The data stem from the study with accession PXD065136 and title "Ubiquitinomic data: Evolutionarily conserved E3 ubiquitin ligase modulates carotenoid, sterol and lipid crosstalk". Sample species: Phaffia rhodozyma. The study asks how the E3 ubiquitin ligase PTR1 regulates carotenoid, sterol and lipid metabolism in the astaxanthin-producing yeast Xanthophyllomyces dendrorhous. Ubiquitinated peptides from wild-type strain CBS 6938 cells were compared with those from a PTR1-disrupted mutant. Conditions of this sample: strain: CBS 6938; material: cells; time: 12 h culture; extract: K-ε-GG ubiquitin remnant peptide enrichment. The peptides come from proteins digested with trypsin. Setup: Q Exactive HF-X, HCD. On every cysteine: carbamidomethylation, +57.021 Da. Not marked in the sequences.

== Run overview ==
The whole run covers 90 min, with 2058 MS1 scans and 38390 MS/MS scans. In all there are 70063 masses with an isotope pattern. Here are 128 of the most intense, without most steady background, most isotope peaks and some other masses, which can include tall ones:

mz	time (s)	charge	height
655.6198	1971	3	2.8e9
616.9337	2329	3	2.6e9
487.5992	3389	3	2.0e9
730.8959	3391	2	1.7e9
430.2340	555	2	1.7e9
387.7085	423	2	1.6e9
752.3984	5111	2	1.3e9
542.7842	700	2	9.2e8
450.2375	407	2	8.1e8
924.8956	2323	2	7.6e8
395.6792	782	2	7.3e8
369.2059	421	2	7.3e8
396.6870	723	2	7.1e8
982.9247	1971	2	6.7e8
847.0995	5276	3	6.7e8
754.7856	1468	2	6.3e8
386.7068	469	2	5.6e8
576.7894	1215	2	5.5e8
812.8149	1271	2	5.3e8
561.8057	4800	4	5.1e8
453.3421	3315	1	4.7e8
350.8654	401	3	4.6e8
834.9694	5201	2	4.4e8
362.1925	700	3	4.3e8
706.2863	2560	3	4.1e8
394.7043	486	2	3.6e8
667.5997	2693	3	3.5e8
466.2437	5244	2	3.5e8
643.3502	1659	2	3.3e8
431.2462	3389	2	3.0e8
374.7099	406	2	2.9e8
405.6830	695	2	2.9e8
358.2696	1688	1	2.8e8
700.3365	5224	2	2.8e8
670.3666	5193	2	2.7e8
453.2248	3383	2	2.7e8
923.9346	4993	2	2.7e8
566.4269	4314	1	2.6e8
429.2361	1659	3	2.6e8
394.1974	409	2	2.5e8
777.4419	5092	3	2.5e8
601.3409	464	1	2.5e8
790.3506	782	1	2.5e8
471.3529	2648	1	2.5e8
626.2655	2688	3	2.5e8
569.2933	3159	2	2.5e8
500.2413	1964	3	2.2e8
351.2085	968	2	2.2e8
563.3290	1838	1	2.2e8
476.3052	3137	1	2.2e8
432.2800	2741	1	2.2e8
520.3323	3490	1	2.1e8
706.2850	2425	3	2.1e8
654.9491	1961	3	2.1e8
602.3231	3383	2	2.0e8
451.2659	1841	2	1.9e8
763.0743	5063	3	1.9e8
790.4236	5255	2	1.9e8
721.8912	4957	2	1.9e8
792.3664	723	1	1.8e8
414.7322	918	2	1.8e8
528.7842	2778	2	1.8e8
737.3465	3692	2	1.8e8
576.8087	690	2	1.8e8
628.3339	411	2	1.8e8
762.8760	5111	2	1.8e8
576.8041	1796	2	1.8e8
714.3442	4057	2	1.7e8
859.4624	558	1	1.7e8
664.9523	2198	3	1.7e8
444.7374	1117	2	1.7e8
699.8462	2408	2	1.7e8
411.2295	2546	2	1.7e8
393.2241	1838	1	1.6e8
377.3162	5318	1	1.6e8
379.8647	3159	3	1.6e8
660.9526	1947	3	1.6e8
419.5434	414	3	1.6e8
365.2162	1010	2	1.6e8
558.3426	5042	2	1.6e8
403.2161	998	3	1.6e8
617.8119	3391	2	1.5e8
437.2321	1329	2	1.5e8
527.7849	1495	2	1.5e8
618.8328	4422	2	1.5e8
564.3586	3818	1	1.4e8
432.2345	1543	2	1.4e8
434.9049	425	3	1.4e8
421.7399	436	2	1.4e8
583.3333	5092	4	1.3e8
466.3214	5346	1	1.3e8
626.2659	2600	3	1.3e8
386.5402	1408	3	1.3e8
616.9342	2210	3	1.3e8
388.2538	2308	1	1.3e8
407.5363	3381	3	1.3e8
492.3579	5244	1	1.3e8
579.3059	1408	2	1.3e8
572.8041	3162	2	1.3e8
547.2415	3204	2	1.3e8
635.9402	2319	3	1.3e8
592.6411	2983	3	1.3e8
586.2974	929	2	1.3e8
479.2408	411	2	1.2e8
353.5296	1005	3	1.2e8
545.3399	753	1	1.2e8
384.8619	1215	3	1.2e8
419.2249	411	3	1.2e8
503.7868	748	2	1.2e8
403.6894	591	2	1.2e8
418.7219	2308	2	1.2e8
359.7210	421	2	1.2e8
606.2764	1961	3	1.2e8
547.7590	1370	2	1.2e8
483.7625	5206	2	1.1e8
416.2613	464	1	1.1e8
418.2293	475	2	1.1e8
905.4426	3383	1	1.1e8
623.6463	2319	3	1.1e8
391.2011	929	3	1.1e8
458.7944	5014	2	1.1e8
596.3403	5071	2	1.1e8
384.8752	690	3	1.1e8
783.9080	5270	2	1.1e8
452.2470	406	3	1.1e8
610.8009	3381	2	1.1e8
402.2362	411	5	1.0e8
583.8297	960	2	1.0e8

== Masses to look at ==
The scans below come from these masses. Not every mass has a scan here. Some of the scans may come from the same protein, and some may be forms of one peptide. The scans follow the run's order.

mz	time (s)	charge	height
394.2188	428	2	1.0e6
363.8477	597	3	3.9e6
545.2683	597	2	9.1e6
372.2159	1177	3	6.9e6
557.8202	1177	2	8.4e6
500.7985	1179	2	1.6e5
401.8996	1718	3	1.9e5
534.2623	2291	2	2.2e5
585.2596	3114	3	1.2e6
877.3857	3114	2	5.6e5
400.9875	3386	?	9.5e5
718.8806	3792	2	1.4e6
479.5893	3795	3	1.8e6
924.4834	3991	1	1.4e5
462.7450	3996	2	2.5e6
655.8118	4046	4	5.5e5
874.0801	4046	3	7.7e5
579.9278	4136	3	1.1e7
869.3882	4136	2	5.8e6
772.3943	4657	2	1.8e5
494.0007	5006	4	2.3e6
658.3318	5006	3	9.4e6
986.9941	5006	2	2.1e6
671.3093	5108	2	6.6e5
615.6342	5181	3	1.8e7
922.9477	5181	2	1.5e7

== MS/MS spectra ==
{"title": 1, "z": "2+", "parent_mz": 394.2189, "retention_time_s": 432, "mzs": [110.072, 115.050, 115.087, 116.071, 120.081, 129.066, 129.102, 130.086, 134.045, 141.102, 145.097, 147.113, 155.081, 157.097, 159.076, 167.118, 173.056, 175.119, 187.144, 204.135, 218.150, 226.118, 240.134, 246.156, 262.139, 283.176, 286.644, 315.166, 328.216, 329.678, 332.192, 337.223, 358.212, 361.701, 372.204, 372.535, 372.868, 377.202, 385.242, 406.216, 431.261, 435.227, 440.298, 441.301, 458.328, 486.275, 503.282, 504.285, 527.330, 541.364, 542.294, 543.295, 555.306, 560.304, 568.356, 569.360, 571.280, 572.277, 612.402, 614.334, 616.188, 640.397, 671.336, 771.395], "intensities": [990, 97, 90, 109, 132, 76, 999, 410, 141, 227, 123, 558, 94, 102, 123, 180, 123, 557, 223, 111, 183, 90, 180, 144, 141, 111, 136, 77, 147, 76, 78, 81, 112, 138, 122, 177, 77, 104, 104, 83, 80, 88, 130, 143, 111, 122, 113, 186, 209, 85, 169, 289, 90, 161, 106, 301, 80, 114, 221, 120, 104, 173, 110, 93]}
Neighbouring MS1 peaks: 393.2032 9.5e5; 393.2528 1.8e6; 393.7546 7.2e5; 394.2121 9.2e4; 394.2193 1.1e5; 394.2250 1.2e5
Match: VQEVQGK (firm, 99%)
From: Small ribosomal subunit protein eS1 (RPS1, A0A0F7SNW6, Phaffia rhodozyma)
Ion assignments: 147.113 [y1], 204.135 [y2], 332.192 [y3], 431.261 [y4], 560.304 [y5], 129.102 [y1-H2O], 130.086 [y1-NH3], 315.166 [y3-NH3], 542.294 [y5-H2O], 671.336 [y6-NH3]

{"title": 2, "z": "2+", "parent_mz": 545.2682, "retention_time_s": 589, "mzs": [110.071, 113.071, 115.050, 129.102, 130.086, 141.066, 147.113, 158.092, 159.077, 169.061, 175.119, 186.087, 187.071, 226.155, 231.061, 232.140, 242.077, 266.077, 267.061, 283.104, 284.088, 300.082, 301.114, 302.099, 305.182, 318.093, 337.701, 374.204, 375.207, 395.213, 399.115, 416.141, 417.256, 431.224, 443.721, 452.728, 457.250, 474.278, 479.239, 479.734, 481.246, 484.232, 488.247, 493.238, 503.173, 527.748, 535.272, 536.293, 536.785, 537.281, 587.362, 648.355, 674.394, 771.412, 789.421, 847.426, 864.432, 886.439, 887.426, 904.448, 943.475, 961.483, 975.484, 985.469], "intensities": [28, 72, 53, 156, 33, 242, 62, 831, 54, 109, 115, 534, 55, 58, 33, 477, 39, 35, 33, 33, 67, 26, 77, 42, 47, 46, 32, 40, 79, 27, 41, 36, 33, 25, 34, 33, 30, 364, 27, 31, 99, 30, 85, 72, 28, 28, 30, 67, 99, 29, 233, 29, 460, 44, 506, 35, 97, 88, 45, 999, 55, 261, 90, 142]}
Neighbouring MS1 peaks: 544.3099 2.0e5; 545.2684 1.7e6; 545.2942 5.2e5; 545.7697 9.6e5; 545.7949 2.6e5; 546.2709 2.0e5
Match: NADDSLK(gg)GR (firm, 99%)
From: Small ribosomal subunit protein eS1 (RPS1, A0A0F7SNW6, Phaffia rhodozyma)
Ion assignments: 175.119 [y1], 232.140 [y2], 474.278 [y3], 587.362 [y4], 674.394 [y5], 337.701 [y5^2], 789.421 [y6], 395.213 [y6^2], 904.448 [y7], 452.728 [y7^2], 975.484 [y8], 488.247 [y8^2], 186.087 [b2], 301.114 [b3], 416.141 [b4], 503.173 [b5], 457.250 [y3-NH3], 771.412 [y6-H2O], 886.439 [y7-H2O], 887.426 [y7-NH3], 443.721 [y7-H2O^2], 479.239 [y8-H2O^2], 479.734 [y8-NH3^2], 169.061 [b2-NH3], 283.104 [b3-H2O], 284.088 [b3-NH3], 399.115 [b4-NH3], 158.092 [a2], 159.077 [AD-CO internal], 187.071 [AD internal], 231.061 [DD internal], 300.082 [DDS-H2O internal], 302.099 [ADD internal], 318.093 [DDS internal]
Further peaks fit a co-eluting peptide: KPSELTEGTK (2+), giving 147.113 [y1], 226.155 [b2], 305.182 [y3], 535.272 [y5], 648.355 [y6], 864.432 [y8], 943.475 [b9], 961.483 [y9]

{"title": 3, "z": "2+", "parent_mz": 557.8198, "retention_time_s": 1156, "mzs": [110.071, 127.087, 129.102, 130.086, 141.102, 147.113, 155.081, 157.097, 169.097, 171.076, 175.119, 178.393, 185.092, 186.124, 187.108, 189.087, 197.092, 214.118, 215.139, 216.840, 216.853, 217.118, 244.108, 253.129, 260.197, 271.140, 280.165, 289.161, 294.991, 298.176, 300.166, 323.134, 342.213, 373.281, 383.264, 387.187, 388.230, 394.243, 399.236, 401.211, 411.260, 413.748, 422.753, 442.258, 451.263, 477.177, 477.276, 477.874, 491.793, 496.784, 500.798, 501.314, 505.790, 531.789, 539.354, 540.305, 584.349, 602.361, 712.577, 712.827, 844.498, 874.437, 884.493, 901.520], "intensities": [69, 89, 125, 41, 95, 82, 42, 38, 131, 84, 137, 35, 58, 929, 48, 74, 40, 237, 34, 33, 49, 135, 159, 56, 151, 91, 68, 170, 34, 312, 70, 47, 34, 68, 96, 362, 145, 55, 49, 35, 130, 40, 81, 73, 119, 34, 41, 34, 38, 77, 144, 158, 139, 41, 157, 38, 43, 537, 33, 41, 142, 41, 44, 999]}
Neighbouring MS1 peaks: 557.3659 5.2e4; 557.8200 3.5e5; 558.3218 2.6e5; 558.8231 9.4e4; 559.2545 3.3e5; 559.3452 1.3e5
Match: NVGK(gg)TLVNR (firm, 99%)
From: Small ribosomal subunit protein eS1 (RPS1, A0A0F7SNW6, Phaffia rhodozyma)
Ion assignments: 175.119 [y1], 289.161 [y2], 388.230 [y3], 501.314 [y4], 602.361 [y5], 844.498 [y6], 422.753 [y6^2], 901.520 [y7], 451.263 [y7^2], 500.798 [y8^2], 214.118 [b2], 271.140 [b3], 584.349 [y5-H2O], 884.493 [y7-NH3], 442.258 [y7-H2O^2], 491.793 [y8-H2O^2], 197.092 [b2-NH3], 253.129 [b3-H2O], 186.124 [a2], 129.102 [VG-CO internal], 157.097 [VG internal], 215.139 [TL internal], 300.166 [GK(gg) internal], 399.236 [VGK(gg) internal], 401.211 [GK(gg)T internal]

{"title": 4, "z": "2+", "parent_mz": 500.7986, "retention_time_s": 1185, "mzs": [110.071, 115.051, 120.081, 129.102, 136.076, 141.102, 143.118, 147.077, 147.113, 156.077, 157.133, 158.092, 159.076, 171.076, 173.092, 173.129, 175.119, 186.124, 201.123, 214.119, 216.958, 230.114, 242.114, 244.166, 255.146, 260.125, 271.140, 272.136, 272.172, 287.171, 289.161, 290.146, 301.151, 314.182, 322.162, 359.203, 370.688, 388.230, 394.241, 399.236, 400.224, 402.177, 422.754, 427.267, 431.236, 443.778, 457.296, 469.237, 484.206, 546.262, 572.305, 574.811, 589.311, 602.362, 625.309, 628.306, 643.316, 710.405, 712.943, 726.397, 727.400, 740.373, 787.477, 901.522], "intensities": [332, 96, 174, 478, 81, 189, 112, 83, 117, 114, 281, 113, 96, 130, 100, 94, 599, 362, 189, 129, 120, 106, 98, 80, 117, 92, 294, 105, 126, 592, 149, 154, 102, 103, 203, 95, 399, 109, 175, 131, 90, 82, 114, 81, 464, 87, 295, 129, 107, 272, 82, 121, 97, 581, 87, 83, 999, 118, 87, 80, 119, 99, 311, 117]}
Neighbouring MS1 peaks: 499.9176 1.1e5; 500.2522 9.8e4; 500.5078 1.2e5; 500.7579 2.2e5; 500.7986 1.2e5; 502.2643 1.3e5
Compared with scan 3, the neutral mass is about 114.04 Da lighter. Shared peaks include that scan's b2, b3, y1, y2, y3 and y5. Shifted by that mass, divided by the ion's charge: that scan's y7 to 787.477, y7^2 to 394.241, y8^2 to 443.778.
Match: NVGKTLVNR (firm, 99%)
From: Small ribosomal subunit protein eS1 (RPS1, A0A0F7SNW6, Phaffia rhodozyma)
Ion assignments: 175.119 [y1], 289.161 [y2], 388.230 [y3], 602.362 [y5], 787.477 [y7], 394.241 [y7^2], 443.778 [y8^2], 214.119 [b2], 271.140 [b3], 399.236 [b4], 158.092 [y1-NH3], 272.136 [y2-NH3], 186.124 [a2], 287.171 [GKT internal]

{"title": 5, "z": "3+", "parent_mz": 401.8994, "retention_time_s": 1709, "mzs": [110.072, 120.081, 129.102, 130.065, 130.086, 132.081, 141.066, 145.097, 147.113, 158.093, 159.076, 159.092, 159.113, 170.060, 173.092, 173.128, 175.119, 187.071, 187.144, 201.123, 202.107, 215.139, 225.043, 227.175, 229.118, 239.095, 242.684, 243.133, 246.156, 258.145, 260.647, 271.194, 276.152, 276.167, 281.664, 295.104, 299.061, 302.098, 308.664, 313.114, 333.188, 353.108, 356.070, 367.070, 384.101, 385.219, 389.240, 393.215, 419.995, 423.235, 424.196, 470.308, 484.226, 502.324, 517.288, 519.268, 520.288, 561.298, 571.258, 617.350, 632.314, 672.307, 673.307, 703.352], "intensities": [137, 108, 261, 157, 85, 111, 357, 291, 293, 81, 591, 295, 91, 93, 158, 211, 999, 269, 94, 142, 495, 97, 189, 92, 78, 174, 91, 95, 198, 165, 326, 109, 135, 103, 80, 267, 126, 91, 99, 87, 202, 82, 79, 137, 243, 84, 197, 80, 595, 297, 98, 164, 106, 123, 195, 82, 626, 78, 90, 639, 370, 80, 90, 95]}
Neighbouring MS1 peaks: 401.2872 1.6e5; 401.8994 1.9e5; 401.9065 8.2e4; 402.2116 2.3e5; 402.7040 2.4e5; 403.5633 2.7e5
Match: KK(gg)VVDPFTR (fair, 75%); or K(gg)KVVDPFTR (speculative, 25%)
Positional isomers that this scan does not fully resolve.
From: Small ribosomal subunit protein eS1 (RPS1, A0A0F7SNW6, Phaffia rhodozyma)
Ion assignments under the best match: 175.119 [y1], 276.167 [y2], 423.235 [y3], 520.288 [y4], 260.647 [y4^2], 470.308 [b3], 158.093 [y1-NH3], 120.081 [Imm-F]

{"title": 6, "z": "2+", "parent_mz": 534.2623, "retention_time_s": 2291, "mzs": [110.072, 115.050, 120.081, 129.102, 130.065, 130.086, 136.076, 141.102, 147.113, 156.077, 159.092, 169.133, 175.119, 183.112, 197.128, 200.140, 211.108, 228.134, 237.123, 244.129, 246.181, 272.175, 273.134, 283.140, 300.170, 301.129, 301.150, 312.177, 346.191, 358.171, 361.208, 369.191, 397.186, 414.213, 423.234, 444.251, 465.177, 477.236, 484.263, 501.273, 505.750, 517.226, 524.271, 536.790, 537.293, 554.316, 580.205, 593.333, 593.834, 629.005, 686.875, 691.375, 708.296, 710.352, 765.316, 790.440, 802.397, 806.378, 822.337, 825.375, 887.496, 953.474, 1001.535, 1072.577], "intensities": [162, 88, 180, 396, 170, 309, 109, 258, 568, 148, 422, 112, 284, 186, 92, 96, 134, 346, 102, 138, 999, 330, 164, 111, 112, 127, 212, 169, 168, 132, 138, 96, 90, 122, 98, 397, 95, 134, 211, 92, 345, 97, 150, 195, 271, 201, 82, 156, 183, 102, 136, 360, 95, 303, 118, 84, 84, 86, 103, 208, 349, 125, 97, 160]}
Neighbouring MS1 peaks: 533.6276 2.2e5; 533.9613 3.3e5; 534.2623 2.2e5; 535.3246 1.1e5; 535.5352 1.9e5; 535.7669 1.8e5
Match: K(gg)DWYDVK (firm, 99%)
From: Small ribosomal subunit protein eS1 (RPS1, A0A0F7SNW6, Phaffia rhodozyma)
Ion assignments: 147.113 [y1], 246.181 [y2], 361.208 [y3], 524.271 [y4], 710.352 [y5], 825.375 [y6], 358.171 [b2], 822.337 [b5], 129.102 [y1-H2O], 130.086 [y1-NH3], 465.177 [DWY internal], 580.205 [DWYD internal], 136.076 [Imm-Y], 159.092 [Imm-W]

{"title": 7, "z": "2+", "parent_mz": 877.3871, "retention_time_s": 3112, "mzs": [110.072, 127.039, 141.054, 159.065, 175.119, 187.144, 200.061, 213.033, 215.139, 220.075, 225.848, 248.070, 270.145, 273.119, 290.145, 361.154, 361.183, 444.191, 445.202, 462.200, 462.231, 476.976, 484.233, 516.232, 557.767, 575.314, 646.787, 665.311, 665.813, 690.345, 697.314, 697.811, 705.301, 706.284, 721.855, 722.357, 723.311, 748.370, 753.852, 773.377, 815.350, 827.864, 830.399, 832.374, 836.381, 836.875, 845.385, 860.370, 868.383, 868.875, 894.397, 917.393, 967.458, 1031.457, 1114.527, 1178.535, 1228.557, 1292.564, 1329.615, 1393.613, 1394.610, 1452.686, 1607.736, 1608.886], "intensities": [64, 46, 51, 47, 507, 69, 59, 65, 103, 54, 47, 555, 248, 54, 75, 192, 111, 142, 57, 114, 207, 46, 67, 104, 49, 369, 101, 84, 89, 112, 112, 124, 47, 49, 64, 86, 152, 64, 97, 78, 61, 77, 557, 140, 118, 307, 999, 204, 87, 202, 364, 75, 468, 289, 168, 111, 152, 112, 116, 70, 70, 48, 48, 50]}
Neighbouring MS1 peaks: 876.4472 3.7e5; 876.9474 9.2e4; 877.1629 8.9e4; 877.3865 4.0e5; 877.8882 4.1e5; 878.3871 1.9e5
Match: SCLTNFHGM(ox)DITADR (firm, 99%)
From: Small ribosomal subunit protein eS1 (RPS1, A0A0F7SNW6, Phaffia rhodozyma)
Ion assignments: 175.119 [y1], 290.145 [y2], 361.183 [y3], 462.231 [y4], 575.314 [y5], 690.345 [y6], 894.397 [y8], 1031.457 [y9], 516.232 [y9^2], 1178.535 [y10], 646.787 [y11^2], 697.314 [y12^2], 753.852 [y13^2], 248.070 [b2], 361.154 [b3], 462.200 [b4], 723.311 [b6], 860.370 [b7], 917.393 [b8], 273.119 [y2-NH3], 445.202 [y4-NH3], 773.377 [y7-CH4SO], 830.399 [y8-CH4SO], 967.458 [y9-CH4SO], 484.233 [y9-CH4SO^2], 1114.527 [y10-CH4SO], 1329.615 [y12-CH4SO], 665.311 [y12-CH4SO^2], 721.855 [y13-CH4SO^2], 444.191 [b4-H2O], 705.301 [b6-H2O], 706.284 [b6-NH3], 220.075 [a2], 832.374 [a7], 845.385 [precursor-CH4SO^2], 868.383 [precursor-H2O^2], 868.875 [precursor-NH3^2], 187.144 [LT-CO internal], 215.139 [LT internal], 110.072 [Imm-H], 665.813 [y12-CH4SO^2+i], 697.811 [y12^2+i], 722.357 [y13-CH4SO^2+i]

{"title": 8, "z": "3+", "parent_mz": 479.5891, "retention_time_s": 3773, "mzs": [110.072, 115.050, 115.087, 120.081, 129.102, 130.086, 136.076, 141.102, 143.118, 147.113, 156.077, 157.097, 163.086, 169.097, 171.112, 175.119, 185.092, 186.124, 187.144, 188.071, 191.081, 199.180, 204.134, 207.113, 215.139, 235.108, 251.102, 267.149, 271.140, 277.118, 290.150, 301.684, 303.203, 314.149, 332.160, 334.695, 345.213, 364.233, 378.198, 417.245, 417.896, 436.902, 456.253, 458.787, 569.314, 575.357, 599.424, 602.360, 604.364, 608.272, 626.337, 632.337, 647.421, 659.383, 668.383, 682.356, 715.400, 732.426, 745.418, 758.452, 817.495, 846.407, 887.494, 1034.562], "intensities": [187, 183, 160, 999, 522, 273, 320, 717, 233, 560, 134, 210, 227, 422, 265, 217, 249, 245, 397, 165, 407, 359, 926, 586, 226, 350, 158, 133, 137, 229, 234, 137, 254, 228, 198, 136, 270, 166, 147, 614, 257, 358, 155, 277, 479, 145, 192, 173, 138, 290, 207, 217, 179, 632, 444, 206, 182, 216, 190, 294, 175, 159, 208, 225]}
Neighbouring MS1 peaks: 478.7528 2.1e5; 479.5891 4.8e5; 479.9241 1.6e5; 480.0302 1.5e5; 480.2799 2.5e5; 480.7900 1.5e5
Match: APSFFEVK(gg)NVGK (firm, 99%)
From: Small ribosomal subunit protein eS1 (RPS1, A0A0F7SNW6, Phaffia rhodozyma)
Ion assignments: 147.113 [y1], 204.134 [y2], 303.203 [y3], 417.245 [y4], 659.383 [y5], 758.452 [y6], 887.494 [y7], 1034.562 [y8], 169.097 [b2], 129.102 [y1-H2O], 130.086 [y1-NH3], 186.124 [y2-H2O], 141.102 [a2], 271.140 [NVG internal], 314.149 [PSF-H2O internal], 332.160 [PSF internal], 456.253 [VK(gg)N internal], 608.272 [PSFFE internal], 120.081 [Imm-F]

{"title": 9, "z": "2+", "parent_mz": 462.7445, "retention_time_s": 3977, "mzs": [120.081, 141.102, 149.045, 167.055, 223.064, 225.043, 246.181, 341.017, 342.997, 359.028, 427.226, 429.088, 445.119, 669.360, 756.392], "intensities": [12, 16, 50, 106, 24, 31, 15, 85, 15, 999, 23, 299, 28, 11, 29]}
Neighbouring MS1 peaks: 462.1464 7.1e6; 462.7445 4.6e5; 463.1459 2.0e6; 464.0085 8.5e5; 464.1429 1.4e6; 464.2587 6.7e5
Match: APSFFEVK (good, 90%)
From: Small ribosomal subunit protein eS1 (RPS1, A0A0F7SNW6, Phaffia rhodozyma)
Ion assignments: 246.181 [y2], 669.360 [y5], 756.392 [y6], 427.226 [y7^2], 141.102 [a2], 120.081 [Imm-F]

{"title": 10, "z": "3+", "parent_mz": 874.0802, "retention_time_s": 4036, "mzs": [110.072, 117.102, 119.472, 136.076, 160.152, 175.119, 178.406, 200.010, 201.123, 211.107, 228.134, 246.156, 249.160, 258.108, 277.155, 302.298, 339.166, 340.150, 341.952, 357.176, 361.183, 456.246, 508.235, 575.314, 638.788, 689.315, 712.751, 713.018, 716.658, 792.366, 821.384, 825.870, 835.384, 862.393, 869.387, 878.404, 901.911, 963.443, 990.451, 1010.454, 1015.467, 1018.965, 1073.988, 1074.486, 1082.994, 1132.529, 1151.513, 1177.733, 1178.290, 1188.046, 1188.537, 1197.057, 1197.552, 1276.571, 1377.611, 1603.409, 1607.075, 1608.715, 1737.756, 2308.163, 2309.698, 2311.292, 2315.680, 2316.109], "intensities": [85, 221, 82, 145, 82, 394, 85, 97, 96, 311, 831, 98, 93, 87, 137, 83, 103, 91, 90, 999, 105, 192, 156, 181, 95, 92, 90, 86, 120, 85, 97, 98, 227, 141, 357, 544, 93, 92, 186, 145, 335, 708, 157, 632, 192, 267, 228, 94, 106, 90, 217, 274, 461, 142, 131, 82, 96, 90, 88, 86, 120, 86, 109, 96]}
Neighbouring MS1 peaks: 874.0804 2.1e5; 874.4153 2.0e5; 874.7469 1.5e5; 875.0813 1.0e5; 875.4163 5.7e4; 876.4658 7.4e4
Compared with scan 7, this peptide measures about 866.46 Da heavier. The peaks in common include scan 7's y1, y3 and y5.
Match: VQEVQGK(gg)SCLTNFHGMDITADR (firm, 99%)
From: Small ribosomal subunit protein eS1 (RPS1, A0A0F7SNW6, Phaffia rhodozyma)
Ion assignments: 175.119 [y1], 361.183 [y3], 575.314 [y5], 821.384 [y7], 878.404 [y8], 1015.467 [y9], 508.235 [y9^2], 1276.571 [y11], 638.788 [y11^2], 1377.611 [y12], 689.315 [y12^2], 825.870 [y14^2], 1737.756 [y15], 869.387 [y15^2], 990.451 [y16^2], 1018.965 [y17^2], 1082.994 [y18^2], 1132.529 [y19^2], 1197.057 [y20^2], 228.134 [b2], 357.176 [b3], 456.246 [b4], 1010.454 [y17-NH3^2], 1073.988 [y18-H2O^2], 1074.486 [y18-NH3^2], 1188.046 [y20-H2O^2], 1188.537 [y20-NH3^2], 211.107 [b2-NH3], 339.166 [b3-H2O], 340.150 [b3-NH3], 258.108 [QE internal], 110.072 [Imm-H], 1197.552 [y20^2+i]

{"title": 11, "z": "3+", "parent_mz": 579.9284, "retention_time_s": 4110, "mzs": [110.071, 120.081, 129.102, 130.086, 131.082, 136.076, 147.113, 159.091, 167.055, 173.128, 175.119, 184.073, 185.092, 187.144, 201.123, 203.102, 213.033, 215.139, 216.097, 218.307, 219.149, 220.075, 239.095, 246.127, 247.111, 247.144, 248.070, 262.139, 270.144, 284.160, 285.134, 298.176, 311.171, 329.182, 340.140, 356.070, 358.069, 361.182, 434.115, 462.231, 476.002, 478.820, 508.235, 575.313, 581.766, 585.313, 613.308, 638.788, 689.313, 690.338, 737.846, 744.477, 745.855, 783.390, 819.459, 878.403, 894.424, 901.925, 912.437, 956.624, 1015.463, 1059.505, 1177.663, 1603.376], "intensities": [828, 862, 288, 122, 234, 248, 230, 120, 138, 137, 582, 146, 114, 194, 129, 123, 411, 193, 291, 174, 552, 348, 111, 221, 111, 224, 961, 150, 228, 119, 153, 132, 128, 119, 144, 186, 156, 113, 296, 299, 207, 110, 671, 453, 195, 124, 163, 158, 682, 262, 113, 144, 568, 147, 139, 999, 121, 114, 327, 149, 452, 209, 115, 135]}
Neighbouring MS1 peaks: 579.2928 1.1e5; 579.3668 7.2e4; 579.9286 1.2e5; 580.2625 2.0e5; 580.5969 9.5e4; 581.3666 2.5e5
Compared with scan 7, this peptide measures about 16.00 Da lighter. Shared peaks include that scan's b2, y1, y3, y4, y5 and y6. Moved by the same mass, divided by the ion's charge: that scan's y8 to 878.403, y9 to 1015.463, y9^2 to 508.235, y13^2 to 745.855.
Match: SCLTNFHGMDITADR (firm, 99%)
From: Small ribosomal subunit protein eS1 (RPS1, A0A0F7SNW6, Phaffia rhodozyma)
Ion assignments: 175.119 [y1], 361.182 [y3], 462.231 [y4], 575.313 [y5], 690.338 [y6], 878.403 [y8], 1015.463 [y9], 508.235 [y9^2], 581.766 [y10^2], 745.855 [y13^2], 248.070 [b2], 220.075 [a2], 187.144 [LT-CO internal], 215.139 [LT internal], 216.097 [TN internal], 285.134 [FH internal], 311.171 [LTN-H2O internal], 329.182 [LTN internal], 110.071 [Imm-H], 120.081 [Imm-F]

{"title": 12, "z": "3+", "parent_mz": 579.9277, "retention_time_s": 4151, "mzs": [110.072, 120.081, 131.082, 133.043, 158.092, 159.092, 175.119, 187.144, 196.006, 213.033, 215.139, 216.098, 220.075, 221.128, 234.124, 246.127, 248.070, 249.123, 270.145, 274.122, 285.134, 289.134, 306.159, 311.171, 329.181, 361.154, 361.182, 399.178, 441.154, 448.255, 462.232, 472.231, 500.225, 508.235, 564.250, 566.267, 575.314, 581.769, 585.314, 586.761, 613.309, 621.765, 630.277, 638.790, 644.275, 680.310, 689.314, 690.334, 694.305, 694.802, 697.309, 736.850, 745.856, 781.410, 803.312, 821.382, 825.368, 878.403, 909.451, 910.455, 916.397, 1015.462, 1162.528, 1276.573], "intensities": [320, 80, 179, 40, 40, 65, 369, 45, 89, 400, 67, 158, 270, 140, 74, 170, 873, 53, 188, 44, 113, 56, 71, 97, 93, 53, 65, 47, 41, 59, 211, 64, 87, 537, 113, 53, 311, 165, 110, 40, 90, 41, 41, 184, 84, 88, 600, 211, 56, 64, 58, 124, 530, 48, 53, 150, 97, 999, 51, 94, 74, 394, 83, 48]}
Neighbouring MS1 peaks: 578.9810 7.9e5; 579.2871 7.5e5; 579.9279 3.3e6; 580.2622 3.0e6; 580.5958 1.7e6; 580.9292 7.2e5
Same precursor as scan 11. The peaks in common include that scan's y4, y5, y6, y8, y9, y9^2, y10^2 and y13^2.
Match: SCLTNFHGMDITADR (firm, 99%)
From: Small ribosomal subunit protein eS1 (RPS1, A0A0F7SNW6, Phaffia rhodozyma)
Ion assignments: 175.119 [y1], 361.182 [y3], 462.232 [y4], 575.314 [y5], 690.334 [y6], 821.382 [y7], 878.403 [y8], 1015.462 [y9], 508.235 [y9^2], 1162.528 [y10], 581.769 [y10^2], 1276.573 [y11], 638.790 [y11^2], 689.314 [y12^2], 745.856 [y13^2], 248.070 [b2], 361.154 [b3], 158.092 [y1-NH3], 630.277 [y11-NH3^2], 680.310 [y12-H2O^2], 736.850 [y13-H2O^2], 220.075 [a2], 187.144 [LT-CO internal], 215.139 [LT internal], 216.098 [TN internal], 246.127 [CL-CO internal], 274.122 [CL internal], 285.134 [FH internal], 311.171 [LTN-H2O internal], 329.181 [LTN internal], 399.178 [NFH internal], 441.154 [HGMD internal], 500.225 [TNFH internal], 110.072 [Imm-H], 120.081 [Imm-F], 133.043 [Imm-C(cam)]

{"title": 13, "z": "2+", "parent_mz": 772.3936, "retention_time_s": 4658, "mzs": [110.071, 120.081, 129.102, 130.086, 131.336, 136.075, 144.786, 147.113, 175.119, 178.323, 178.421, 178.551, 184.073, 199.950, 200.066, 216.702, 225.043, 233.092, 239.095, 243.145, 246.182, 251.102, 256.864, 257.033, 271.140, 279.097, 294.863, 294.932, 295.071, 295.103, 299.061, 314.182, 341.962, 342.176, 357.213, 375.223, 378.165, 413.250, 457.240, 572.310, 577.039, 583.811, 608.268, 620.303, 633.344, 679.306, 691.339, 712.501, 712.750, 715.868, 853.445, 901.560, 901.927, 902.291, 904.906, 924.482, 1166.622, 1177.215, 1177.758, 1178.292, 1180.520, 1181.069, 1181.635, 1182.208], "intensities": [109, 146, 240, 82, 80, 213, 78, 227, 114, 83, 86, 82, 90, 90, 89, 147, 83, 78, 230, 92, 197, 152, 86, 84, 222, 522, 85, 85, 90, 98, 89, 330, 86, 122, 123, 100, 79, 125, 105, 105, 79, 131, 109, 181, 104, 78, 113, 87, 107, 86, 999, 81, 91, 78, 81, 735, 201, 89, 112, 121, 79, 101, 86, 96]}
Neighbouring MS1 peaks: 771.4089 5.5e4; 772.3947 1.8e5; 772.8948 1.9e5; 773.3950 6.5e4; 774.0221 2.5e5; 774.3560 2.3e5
Match: YDVK(gg)APSFFEVK (firm, 99%)
From: Small ribosomal subunit protein eS1 (RPS1, A0A0F7SNW6, Phaffia rhodozyma)
Ion assignments: 147.113 [y1], 246.182 [y2], 375.223 [y3], 853.445 [y7], 924.482 [y8], 1166.622 [y9], 583.811 [y9^2], 633.344 [y10^2], 279.097 [b2], 378.165 [b3], 620.303 [b4], 691.339 [b5], 129.102 [y1-H2O], 130.086 [y1-NH3], 357.213 [y3-H2O], 251.102 [a2], 314.182 [K(gg)A internal], 413.250 [VK(gg)A internal], 457.240 [DVK(gg) internal], 608.268 [PSFFE internal], 120.081 [Imm-F], 136.075 [Imm-Y]

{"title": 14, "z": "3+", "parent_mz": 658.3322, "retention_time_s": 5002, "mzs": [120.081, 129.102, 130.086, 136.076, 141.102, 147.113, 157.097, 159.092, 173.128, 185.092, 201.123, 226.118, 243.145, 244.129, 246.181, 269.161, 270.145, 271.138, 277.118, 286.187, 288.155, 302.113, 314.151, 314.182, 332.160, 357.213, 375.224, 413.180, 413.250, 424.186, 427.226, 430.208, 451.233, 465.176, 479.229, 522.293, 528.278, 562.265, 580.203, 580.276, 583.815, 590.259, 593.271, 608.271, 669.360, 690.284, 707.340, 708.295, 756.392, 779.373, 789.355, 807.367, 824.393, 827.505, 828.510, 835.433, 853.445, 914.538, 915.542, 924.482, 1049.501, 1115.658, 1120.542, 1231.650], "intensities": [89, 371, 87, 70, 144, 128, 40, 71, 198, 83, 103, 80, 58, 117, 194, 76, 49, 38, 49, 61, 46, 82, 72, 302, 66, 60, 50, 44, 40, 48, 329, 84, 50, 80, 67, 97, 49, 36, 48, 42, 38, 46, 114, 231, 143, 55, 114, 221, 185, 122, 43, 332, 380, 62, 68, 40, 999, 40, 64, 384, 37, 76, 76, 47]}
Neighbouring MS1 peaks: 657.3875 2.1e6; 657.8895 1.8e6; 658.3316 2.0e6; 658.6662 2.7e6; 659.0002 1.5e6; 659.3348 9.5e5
Against scan 13, the neutral mass is about 429.20 Da heavier. Recurring here: that scan's y1, y2, y3, y7, y8 and y9^2. Shifted by that mass: that scan's b2 to 708.295 (b5 here), b3 to 807.367 (b6 here), b4 to 1049.501 (b7 here), b5 to 1120.542 (b8 here).
Match: KDWYDVK(gg)APSFFEVK (firm, 99%)
From: Small ribosomal subunit protein eS1 (RPS1, A0A0F7SNW6, Phaffia rhodozyma)
Ion assignments: 147.113 [y1], 246.181 [y2], 375.224 [y3], 522.293 [y4], 669.360 [y5], 756.392 [y6], 853.445 [y7], 427.226 [y7^2], 924.482 [y8], 583.815 [y9^2], 244.129 [b2], 430.208 [b3], 593.271 [b4], 708.295 [b5], 807.367 [b6], 1049.501 [b7], 1120.542 [b8], 129.102 [y1-H2O], 130.086 [y1-NH3], 357.213 [y3-H2O], 835.433 [y7-H2O], 226.118 [b2-H2O], 413.180 [b3-NH3], 690.284 [b5-H2O], 789.355 [b6-H2O], 779.373 [a6], 157.097 [PS-CO internal], 185.092 [PS internal], 277.118 [FE internal], 286.187 [K(gg)A-CO internal], 302.113 [DW internal], 314.151 [PSF-H2O internal], 314.182 [K(gg)A internal], 332.160 [PSF internal], 413.250 [VK(gg)A internal], 424.186 [FFE internal], 465.176 [DWY internal], 479.229 [PSFF internal], 528.278 [DVK(gg)A internal], 580.203 [DWYD internal], 608.271 [PSFFE internal], 707.340 [PSFFEV internal], 120.081 [Imm-F], 136.076 [Imm-Y], 159.092 [Imm-W]

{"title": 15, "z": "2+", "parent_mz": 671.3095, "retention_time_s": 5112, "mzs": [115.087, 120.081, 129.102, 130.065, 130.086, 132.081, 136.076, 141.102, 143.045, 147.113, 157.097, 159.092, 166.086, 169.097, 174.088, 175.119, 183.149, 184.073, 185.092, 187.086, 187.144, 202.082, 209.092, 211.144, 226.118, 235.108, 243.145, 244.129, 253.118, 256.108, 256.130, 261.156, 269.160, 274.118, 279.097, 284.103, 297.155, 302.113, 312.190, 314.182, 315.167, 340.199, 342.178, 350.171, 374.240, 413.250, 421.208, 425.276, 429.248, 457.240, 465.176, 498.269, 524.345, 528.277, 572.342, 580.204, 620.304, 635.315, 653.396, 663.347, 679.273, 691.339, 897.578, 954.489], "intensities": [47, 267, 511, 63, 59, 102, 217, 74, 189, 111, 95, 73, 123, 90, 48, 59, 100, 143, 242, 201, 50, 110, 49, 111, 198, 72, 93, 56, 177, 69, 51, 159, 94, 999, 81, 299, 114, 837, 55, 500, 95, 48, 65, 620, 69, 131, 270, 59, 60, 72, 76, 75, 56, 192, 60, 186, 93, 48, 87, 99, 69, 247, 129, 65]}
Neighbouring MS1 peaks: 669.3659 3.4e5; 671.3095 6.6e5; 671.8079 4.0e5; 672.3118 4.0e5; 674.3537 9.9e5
Match: DWYDVK(gg)APSF (firm, 99%)
From: Small ribosomal subunit protein eS1 (RPS1, A0A0F7SNW6, Phaffia rhodozyma)
Ion assignments: 166.086 [y1], 253.118 [y2], 350.171 [y3], 421.208 [y4], 663.347 [y5], 302.113 [b2], 465.176 [b3], 580.204 [b4], 679.273 [b5], 235.108 [y2-H2O], 284.103 [b2-H2O], 274.118 [a2], 141.102 [AP-CO internal], 157.097 [PS-CO internal], 169.097 [AP internal], 185.092 [PS internal], 256.130 [APS internal], 279.097 [YD internal], 314.182 [K(gg)A internal], 413.250 [VK(gg)A internal], 457.240 [DVK(gg) internal], 498.269 [K(gg)APS internal], 528.277 [DVK(gg)A internal], 620.304 [YDVK(gg) internal], 120.081 [Imm-F], 136.076 [Imm-Y], 159.092 [Imm-W]

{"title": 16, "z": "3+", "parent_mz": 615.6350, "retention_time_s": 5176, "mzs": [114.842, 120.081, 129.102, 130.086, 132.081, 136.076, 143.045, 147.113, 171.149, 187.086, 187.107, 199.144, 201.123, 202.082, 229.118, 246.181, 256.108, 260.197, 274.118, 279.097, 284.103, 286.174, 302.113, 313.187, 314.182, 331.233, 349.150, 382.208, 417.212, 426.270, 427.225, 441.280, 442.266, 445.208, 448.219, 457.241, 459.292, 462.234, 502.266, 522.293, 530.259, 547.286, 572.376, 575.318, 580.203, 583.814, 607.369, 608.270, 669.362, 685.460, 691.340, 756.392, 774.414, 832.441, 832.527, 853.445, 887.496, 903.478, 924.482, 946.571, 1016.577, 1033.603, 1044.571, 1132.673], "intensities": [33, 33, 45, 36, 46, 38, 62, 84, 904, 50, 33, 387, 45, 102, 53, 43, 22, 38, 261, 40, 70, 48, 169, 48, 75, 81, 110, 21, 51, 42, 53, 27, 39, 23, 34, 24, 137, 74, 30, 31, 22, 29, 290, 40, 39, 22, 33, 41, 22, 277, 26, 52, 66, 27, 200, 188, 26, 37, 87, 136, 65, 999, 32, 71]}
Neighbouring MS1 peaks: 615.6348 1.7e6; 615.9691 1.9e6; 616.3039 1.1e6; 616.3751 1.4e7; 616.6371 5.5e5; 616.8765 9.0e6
Against scan 14, the neutral mass is about 128.09 Da lighter. Shared peaks include that scan's y2, y4, y5, y6, y7, y7^2, y8 and y9^2. Shifted by that mass: scan 14's b3 to 302.113 (b2 here), b5 to 580.203 (b4 here).
Match: DWYDVK(gg)APSFFEVK (firm, 99%)
From: Small ribosomal subunit protein eS1 (RPS1, A0A0F7SNW6, Phaffia rhodozyma)
Ion assignments: 147.113 [y1], 246.181 [y2], 522.293 [y4], 669.362 [y5], 756.392 [y6], 853.445 [y7], 427.225 [y7^2], 924.482 [y8], 583.814 [y9^2], 302.113 [b2], 580.203 [b4], 129.102 [y1-H2O], 130.086 [y1-NH3], 284.103 [b2-H2O], 274.118 [a2], 120.081 [Imm-F], 136.076 [Imm-Y]

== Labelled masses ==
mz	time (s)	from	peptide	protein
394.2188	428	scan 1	VQEVQGK	RPS1
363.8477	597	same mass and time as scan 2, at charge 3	NADDSLK(gg)GR	RPS1
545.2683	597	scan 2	NADDSLK(gg)GR	RPS1
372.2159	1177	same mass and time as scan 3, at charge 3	NVGK(gg)TLVNR	RPS1
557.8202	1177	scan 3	NVGK(gg)TLVNR	RPS1
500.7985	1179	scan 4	NVGKTLVNR	RPS1
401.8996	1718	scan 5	KK(gg)VVDPFTR (site uncertain)	RPS1
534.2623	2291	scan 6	K(gg)DWYDVK	RPS1
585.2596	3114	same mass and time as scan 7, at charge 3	SCLTNFHGM(ox)DITADR	RPS1
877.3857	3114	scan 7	SCLTNFHGM(ox)DITADR	RPS1
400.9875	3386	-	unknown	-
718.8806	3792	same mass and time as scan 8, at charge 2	APSFFEVK(gg)NVGK	RPS1
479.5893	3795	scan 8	APSFFEVK(gg)NVGK	RPS1
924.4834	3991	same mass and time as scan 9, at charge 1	APSFFEVK	RPS1
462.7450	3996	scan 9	APSFFEVK	RPS1
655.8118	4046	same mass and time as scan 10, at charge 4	VQEVQGK(gg)SCLTNFHGMDITADR	RPS1
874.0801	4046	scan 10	VQEVQGK(gg)SCLTNFHGMDITADR	RPS1
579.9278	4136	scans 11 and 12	SCLTNFHGMDITADR	RPS1
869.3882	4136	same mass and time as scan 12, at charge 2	SCLTNFHGMDITADR	RPS1
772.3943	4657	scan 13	YDVK(gg)APSFFEVK	RPS1
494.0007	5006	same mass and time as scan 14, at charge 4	KDWYDVK(gg)APSFFEVK	RPS1
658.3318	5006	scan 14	KDWYDVK(gg)APSFFEVK	RPS1
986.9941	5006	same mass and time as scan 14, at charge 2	KDWYDVK(gg)APSFFEVK	RPS1
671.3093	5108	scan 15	DWYDVK(gg)APSF	RPS1
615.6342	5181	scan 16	DWYDVK(gg)APSFFEVK	RPS1
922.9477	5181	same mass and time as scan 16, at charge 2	DWYDVK(gg)APSFFEVK	RPS1

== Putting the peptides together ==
- Scans 1, 2, 3, 4, 5, 6, 7, 8, 9, 10, 11, 12, 13, 14, 15 and 16: 13 peptides of Small ribosomal subunit protein eS1 (RPS1, A0A0F7SNW6, Phaffia rhodozyma). These scans cover residues 18-50, 56-64 and 88-109 of its 258 residues.